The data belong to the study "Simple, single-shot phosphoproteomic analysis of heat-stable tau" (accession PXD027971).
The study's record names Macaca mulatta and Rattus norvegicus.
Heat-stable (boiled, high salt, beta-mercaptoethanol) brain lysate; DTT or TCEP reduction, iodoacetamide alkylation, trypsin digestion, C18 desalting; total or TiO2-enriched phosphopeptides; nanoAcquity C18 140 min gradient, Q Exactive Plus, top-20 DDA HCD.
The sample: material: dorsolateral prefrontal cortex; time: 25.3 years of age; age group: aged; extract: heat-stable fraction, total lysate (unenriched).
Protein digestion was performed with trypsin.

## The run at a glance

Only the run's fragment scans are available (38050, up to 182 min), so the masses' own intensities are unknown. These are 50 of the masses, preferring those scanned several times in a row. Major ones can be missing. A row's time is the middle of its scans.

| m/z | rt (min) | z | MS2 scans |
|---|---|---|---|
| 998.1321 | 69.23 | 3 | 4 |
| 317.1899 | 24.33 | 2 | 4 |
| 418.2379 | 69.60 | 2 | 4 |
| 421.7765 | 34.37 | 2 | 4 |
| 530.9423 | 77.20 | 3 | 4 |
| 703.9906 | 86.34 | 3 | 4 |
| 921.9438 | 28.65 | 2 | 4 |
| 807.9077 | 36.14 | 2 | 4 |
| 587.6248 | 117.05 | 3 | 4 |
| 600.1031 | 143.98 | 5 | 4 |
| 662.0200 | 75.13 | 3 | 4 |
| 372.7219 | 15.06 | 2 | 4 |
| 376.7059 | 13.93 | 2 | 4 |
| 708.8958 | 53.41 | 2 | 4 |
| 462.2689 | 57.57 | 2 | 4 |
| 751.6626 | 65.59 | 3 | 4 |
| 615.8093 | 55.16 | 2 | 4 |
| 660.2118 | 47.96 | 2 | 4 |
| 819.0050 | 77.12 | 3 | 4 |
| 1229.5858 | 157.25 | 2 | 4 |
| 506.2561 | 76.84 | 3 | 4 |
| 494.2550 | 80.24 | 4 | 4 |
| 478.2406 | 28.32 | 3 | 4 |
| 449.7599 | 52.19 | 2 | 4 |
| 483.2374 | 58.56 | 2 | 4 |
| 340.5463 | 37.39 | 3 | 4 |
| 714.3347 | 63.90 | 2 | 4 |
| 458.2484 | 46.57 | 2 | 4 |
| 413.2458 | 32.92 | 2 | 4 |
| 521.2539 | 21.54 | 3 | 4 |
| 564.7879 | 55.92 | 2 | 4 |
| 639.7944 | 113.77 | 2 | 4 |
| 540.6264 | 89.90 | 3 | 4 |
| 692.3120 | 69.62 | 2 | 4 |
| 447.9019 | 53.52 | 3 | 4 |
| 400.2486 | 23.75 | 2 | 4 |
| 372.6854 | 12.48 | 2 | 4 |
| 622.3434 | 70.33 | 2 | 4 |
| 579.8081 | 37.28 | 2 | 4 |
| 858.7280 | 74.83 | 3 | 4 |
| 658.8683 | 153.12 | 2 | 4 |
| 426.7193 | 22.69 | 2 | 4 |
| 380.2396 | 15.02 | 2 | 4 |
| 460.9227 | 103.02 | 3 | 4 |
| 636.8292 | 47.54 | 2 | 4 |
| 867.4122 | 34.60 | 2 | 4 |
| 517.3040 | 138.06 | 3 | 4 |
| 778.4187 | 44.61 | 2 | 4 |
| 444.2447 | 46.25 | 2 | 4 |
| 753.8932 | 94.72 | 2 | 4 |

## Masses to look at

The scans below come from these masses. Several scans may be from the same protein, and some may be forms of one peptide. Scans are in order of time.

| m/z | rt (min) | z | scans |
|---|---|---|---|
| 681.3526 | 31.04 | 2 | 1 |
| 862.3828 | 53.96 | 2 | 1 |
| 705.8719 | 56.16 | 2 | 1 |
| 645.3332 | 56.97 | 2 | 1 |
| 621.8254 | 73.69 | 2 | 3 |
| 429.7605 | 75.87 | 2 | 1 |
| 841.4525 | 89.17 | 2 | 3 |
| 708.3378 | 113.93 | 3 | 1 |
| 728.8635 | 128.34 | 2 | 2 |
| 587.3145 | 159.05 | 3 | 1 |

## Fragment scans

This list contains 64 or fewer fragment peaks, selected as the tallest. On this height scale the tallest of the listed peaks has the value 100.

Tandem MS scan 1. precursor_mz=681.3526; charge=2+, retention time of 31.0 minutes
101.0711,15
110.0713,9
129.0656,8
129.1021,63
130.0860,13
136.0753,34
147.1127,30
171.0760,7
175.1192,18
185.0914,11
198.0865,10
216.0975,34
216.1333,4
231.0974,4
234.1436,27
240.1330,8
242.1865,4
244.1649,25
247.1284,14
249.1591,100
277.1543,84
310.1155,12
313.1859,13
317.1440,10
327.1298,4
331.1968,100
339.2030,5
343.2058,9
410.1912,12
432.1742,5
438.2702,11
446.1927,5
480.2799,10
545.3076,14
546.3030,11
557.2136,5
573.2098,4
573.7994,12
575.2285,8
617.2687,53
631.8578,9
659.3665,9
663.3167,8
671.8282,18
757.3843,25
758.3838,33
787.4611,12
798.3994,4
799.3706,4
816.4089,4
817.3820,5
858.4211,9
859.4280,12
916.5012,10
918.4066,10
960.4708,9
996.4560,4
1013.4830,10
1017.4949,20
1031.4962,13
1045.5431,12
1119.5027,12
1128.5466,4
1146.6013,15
ID: TNTEEKNTLPSK (0.90)
Protein: Thymosin beta (TMSB15B, H9FTB0)
What each peak is: y1-H2O (129.1021), y1-NH3 (130.0860), y1 (147.1127), b2-H2O (198.0865), b2 (216.0975), y2-H2O (216.1333), y2 (234.1436), y3-H2O (313.1859), b3 (317.1440), y3 (331.1968), b4 (446.1927), b5-H2O (557.2136), y10²⁺ (573.7994), b5 (575.2285), y6 (659.3665), y7 (787.4611), b7-H2O (799.3706), b7 (817.3820), y8 (916.5012), b8 (918.4066), b9-H2O (1013.4830), b9 (1031.4962), y9 (1045.5431), b10 (1128.5466), y10 (1146.6013)

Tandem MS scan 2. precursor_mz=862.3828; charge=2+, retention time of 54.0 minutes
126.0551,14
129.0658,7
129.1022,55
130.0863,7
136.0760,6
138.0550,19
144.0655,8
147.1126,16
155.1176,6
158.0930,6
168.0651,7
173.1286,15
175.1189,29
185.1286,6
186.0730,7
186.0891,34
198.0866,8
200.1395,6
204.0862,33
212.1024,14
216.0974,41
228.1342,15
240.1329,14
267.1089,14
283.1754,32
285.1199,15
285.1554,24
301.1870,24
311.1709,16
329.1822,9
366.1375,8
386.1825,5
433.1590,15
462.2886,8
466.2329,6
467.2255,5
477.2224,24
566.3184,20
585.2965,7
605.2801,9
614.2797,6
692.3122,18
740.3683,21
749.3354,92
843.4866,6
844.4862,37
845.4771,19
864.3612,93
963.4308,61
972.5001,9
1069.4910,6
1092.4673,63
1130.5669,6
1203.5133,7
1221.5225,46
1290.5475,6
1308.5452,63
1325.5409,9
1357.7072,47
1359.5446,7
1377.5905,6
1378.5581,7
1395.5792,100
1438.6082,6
ID: AGSISSEEVDGSQGNMR (0.99)
Protein: Biorientation of chromosomes in cell division 1 like 1 (BOD1L1, A0A1D5QXB9)
What each peak is: b2 (129.0658), y1-NH3 (158.0930), y1 (175.1189), int. QG (186.0891), b3-H2O (198.0866), b3 (216.0974), a4 (301.1870), b4-H2O (311.1709), b4 (329.1822), int. SSEE (433.1590), y4 (477.2224), y5 (605.2801), b7-H2O (614.2797), y6 (692.3122), y7 (749.3354), y8 (864.3612), y9 (963.4308), y10 (1092.4673), y11-H2O (1203.5133), y11 (1221.5225), y12-H2O (1290.5475), y12 (1308.5452), y13-NH3 (1378.5581), y13 (1395.5792)

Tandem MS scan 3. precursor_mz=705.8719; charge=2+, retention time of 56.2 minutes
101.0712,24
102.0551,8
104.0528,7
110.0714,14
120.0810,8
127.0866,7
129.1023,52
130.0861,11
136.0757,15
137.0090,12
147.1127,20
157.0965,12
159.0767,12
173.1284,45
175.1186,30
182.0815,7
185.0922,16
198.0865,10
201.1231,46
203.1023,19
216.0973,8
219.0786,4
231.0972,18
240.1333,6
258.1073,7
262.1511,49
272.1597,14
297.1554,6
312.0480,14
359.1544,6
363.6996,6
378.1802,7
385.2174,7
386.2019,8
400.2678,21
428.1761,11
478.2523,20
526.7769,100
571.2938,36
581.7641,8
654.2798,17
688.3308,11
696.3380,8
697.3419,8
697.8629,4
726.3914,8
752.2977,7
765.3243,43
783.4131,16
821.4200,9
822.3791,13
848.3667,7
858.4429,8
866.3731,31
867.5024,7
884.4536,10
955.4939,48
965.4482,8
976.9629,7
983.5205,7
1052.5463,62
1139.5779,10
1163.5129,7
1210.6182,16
ID: TVASPPSSLPQGNR (0.99)
Protein: Cortactin-binding protein 2 (CTTNBP2, A0A1D5RIS6)
What each peak is: imm(Q) (101.0712), int. SP-CO (157.0965), int. AS (159.0767), a2 (173.1284), y1 (175.1186), int. SP (185.0922), b2 (201.1231), b3 (272.1597), y9²⁺ (478.2523), y10²⁺ (526.7769), y5 (571.2938), y8 (858.4429), y9 (955.4939), y10 (1052.5463), y11 (1139.5779), y12 (1210.6182)

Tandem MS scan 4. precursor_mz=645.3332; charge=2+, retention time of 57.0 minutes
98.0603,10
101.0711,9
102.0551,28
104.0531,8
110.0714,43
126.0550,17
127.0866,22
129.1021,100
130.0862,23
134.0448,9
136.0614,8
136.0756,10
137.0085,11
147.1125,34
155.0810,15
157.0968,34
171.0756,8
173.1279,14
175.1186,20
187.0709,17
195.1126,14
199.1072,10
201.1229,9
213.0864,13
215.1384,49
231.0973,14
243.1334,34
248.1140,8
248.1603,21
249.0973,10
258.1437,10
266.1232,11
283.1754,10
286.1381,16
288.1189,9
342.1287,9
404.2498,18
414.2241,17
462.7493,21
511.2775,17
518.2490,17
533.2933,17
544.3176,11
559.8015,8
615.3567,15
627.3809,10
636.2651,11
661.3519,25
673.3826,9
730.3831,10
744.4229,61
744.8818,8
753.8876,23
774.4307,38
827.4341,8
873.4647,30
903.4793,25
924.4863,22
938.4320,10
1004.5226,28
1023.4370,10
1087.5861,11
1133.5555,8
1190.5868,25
ID: VGETELQEGVTK (0.99)
Protein: Biorientation of chromosomes in cell division 1 like 1 (BOD1L1, A0A1D5QXB9)
What each peak is: imm(Q) (101.0711), imm(E) (102.0551), a2 (129.1021), y1-NH3 (130.0862), y1 (147.1125), b2 (157.0968), y2 (248.1603), a3 (258.1437), b3 (286.1381), int. GET (288.1189), y4 (404.2498), y5 (533.2933), y6 (661.3519), y7 (774.4307), y8 (903.4793), y9 (1004.5226), y10 (1133.5555), y11 (1190.5868)

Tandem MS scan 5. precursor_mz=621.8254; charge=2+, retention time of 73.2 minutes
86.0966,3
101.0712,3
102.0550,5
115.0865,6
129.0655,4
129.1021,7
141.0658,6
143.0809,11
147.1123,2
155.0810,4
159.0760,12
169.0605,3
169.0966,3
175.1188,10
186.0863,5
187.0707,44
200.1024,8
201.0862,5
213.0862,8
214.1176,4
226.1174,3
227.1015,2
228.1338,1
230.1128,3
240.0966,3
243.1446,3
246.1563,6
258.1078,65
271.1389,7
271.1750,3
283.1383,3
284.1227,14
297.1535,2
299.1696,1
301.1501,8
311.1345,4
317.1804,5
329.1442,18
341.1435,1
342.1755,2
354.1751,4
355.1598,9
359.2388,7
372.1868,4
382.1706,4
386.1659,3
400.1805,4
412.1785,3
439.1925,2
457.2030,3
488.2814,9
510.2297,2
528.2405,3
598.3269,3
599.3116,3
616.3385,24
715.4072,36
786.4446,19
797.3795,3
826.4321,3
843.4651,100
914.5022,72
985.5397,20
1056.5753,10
ID: GEAAAGAVQELAR (0.99)
Protein: Proprotein convertase subtilisin/kexin type 1 inhibitor (PCSK1N, F7G8B6)
What each peak is: imm(L/I) (86.0966), imm(Q) (101.0712), imm(E) (102.0550), int. AA-CO (115.0865), int. AG (129.0655), int. AA (143.0809), a2 (159.0760), b2-H2O (169.0605), y1 (175.1188), b2 (187.0707), int. AAG (200.1024), int. EA (201.0862), int. AAA (214.1176), int. VQ (228.1338), a3 (230.1128), b3-H2O (240.0966), y2 (246.1563), b3 (258.1078), int. AAAG (271.1389), int. AVQ (299.1696), a4 (301.1501), b4-H2O (311.1345), b4 (329.1442), y3 (359.2388), a5 (372.1868), b5-H2O (382.1706), b5 (400.1805), b6-H2O (439.1925), b6 (457.2030), y4 (488.2814), b7-H2O (510.2297), b7 (528.2405), y5-H2O (598.3269), y5-NH3 (599.3116), y5 (616.3385), y6 (715.4072), y7 (786.4446), y8-NH3 (826.4321), y8 (843.4651), y9 (914.5022), y10 (985.5397), y11 (1056.5753)

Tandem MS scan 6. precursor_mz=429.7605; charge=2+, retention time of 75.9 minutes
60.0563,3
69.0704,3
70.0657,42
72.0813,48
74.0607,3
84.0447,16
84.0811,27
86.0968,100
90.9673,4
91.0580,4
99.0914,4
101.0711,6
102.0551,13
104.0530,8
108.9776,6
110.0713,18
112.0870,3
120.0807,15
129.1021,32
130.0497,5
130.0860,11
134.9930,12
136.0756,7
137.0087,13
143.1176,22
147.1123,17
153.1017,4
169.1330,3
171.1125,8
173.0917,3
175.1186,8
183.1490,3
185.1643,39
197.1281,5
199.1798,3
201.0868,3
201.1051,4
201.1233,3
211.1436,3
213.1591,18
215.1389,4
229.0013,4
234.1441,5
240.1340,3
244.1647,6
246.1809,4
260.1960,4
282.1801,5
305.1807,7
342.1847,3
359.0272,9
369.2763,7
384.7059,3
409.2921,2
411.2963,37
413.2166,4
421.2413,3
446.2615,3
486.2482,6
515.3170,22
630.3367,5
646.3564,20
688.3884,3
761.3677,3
ID: VIMPLASK (0.99)
Protein: Biorientation of chromosomes in cell division 1 like 1 (BOD1L1, A0A1D5QXB9)
What each peak is: imm(P) (70.0657), imm(V) (72.0813), imm(K-NH3) (84.0811), imm(L/I) (86.0968), imm(M) (104.0530), y1-H2O (129.1021), y1-NH3 (130.0860), y1 (147.1123), int. PL-CO (183.1490), a2 (185.1643), y4-NH3²⁺ (201.1233), int. PL (211.1436), b2 (213.1591), y2 (234.1441), int. PLA (282.1801), y3 (305.1807), int. IMP (342.1847), precursor-NH3²⁺ (421.2413), y5 (515.3170), y6 (646.3564)

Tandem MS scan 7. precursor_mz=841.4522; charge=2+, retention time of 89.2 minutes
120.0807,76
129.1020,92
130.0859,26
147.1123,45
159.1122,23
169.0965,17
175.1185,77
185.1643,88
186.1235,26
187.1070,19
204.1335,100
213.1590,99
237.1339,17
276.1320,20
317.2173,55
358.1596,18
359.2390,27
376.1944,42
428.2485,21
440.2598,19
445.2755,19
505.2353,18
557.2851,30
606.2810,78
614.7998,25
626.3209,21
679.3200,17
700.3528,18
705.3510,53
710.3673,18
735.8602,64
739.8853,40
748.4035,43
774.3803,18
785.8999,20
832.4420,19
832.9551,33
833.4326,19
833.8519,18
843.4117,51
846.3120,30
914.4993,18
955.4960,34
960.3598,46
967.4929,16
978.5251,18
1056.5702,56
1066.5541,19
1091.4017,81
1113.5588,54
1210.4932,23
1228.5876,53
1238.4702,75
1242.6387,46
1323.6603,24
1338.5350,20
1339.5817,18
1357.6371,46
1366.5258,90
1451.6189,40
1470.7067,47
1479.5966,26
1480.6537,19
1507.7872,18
Compared with scan 5, the neutral mass is about 439.25 Da heavier. Shared peaks include that scan's y1, y3, y9 and y11. Moved by the same mass: that scan's b2 to 626.3209 (b6 here), b7 to 967.4929 (b11 here).
ID: SVPRGEAAAGAVQELAR (0.99)
Protein: Proprotein convertase subtilisin/kexin type 1 inhibitor (PCSK1N, F7G8B6)
What each peak is: a2 (159.1122), b2-H2O (169.0965), y1 (175.1185), b2 (187.1070), y3 (359.2390), b4 (440.2598), b6 (626.3209), b15-NH3²⁺ (710.3673), y15-NH3²⁺ (739.8853), y15²⁺ (748.4035), precursor-H2O²⁺ (832.4420), y9 (914.4993), b11 (967.4929), y11 (1056.5702), b12 (1066.5541), y13 (1242.6387), b14 (1323.6603), b16 (1507.7872)

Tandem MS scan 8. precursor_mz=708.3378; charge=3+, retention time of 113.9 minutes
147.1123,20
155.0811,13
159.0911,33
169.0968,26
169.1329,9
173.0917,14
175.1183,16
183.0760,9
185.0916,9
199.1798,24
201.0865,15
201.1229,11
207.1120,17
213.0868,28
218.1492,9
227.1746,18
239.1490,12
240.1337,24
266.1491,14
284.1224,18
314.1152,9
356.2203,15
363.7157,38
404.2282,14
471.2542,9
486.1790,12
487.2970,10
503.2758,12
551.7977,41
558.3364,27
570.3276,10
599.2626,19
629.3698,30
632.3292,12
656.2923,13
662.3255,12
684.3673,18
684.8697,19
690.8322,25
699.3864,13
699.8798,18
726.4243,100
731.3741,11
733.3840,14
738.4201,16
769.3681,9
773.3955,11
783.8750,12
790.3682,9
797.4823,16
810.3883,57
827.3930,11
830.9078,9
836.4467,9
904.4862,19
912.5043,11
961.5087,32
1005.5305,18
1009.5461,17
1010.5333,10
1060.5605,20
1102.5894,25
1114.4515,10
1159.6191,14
ID: N[Deamidated]SDPALGLDDDPDAPAAQLAR (0.95)
Protein: Proprotein convertase subtilisin/kexin type 1 inhibitor (PCSK1N, F7G8B6)
What each peak is: y1 (175.1183), int. APA (240.1337), int. DPA (284.1224), y7²⁺ (363.7157), b5 (486.1790), y4 (487.2970), y5 (558.3364), b6 (599.2626), y6 (629.3698), b7 (656.2923), y7 (726.4243), b8 (769.3681), y9 (912.5043), y10 (1009.5461), b11 (1114.4515)

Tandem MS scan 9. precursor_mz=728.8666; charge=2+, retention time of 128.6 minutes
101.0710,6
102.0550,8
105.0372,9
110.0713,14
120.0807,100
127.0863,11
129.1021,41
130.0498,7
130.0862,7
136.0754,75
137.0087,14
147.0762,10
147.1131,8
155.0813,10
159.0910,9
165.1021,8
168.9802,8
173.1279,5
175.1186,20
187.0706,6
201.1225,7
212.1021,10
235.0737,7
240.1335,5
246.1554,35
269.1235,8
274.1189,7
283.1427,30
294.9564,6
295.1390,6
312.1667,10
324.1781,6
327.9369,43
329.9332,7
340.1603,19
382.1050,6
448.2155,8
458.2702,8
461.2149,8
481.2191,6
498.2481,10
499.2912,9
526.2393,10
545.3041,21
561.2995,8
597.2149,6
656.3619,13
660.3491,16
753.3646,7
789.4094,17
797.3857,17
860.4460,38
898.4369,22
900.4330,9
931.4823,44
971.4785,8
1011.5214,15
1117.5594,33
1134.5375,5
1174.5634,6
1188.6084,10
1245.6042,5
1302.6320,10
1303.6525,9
ID: GPGGAWAAEVISDAR (0.90)
Protein: Serum amyloid A protein (SAA1, F7CLU1)
What each peak is: imm(E) (102.0550), a2 (127.0863), b2 (155.0813), imm(W) (159.0910), y1 (175.1186), b3 (212.1021), y2 (246.1554), b4 (269.1235), a5 (312.1667), b5 (340.1603), y4 (448.2155), a6 (498.2481), b6 (526.2393), y5 (561.2995), y7 (789.4094), y8 (860.4460), y9 (931.4823), y10 (1117.5594), y11 (1188.6084), y13 (1302.6320)

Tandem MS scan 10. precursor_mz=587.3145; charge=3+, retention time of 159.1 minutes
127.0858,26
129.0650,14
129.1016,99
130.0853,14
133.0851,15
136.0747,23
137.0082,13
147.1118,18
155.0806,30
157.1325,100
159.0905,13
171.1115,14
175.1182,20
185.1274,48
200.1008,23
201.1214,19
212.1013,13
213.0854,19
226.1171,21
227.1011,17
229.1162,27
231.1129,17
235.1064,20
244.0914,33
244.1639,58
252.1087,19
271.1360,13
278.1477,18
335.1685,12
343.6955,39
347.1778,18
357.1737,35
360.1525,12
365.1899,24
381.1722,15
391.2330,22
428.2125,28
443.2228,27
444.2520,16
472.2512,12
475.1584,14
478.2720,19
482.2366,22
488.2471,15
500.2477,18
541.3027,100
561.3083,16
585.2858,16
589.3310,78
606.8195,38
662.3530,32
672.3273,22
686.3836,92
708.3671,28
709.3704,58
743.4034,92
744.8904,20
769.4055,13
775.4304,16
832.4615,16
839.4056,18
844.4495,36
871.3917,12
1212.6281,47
ID: ALQDLLDFTGPPTFPK (0.99)
Protein: MAP7 domain containing 2 (MAP7D2, A0A1D5Q3T0)
What each peak is: y1-H2O (129.1016), y1-NH3 (130.0853), y1 (147.1118), a2 (157.1325), b2 (185.1274), y2 (244.1639), y6²⁺ (343.6955), int. LQD (357.1737), y3 (391.2330), b4 (428.2125), y5 (589.3310), y6 (686.3836), y7 (743.4034), b7 (769.4055), y8 (844.4495)
Probable second peptide in the scan: HNLITEMVALNPDFKPPADYKPPATR (5+), giving y1 (175.1182), b2 (252.1087), b3 (365.1899), y4 (444.2520), b4 (478.2720), y5 (541.3027), b6 (708.3671), y7 (832.4615), b7 (839.4056), y11 (1212.6281)

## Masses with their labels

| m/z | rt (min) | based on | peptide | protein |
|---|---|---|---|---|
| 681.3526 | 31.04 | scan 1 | TNTEEKNTLPSK | TMSB15B |
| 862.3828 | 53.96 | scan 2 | AGSISSEEVDGSQGNMR | BOD1L1 |
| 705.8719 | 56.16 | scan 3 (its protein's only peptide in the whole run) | TVASPPSSLPQGNR | CTTNBP2 (rests on one peptide) |
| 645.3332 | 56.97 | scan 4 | VGETELQEGVTK | BOD1L1 |
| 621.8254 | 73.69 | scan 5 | GEAAAGAVQELAR | PCSK1N |
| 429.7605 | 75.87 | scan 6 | VIMPLASK | BOD1L1 |
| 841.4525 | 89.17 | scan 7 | SVPRGEAAAGAVQELAR | PCSK1N |
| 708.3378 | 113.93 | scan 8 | N[Deamidated]SDPALGLDDDPDAPAAQLAR | PCSK1N |
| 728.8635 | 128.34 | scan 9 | GPGGAWAAEVISDAR | SAA1 |
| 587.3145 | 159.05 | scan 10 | ALQDLLDFTGPPTFPK | MAP7D2 |

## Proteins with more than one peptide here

- Scans 2, 4 and 6: 3 peptides of Biorientation of chromosomes in cell division 1 like 1 (BOD1L1, A0A1D5QXB9). These scans cover residues 921-932, 1380-1387 and 1697-1713 of its 3048 residues.
- Scans 5, 7 and 8: 3 peptides of Proprotein convertase subtilisin/kexin type 1 inhibitor (PCSK1N, F7G8B6). These scans cover residues 62-78 and 119-139 of its 261 residues.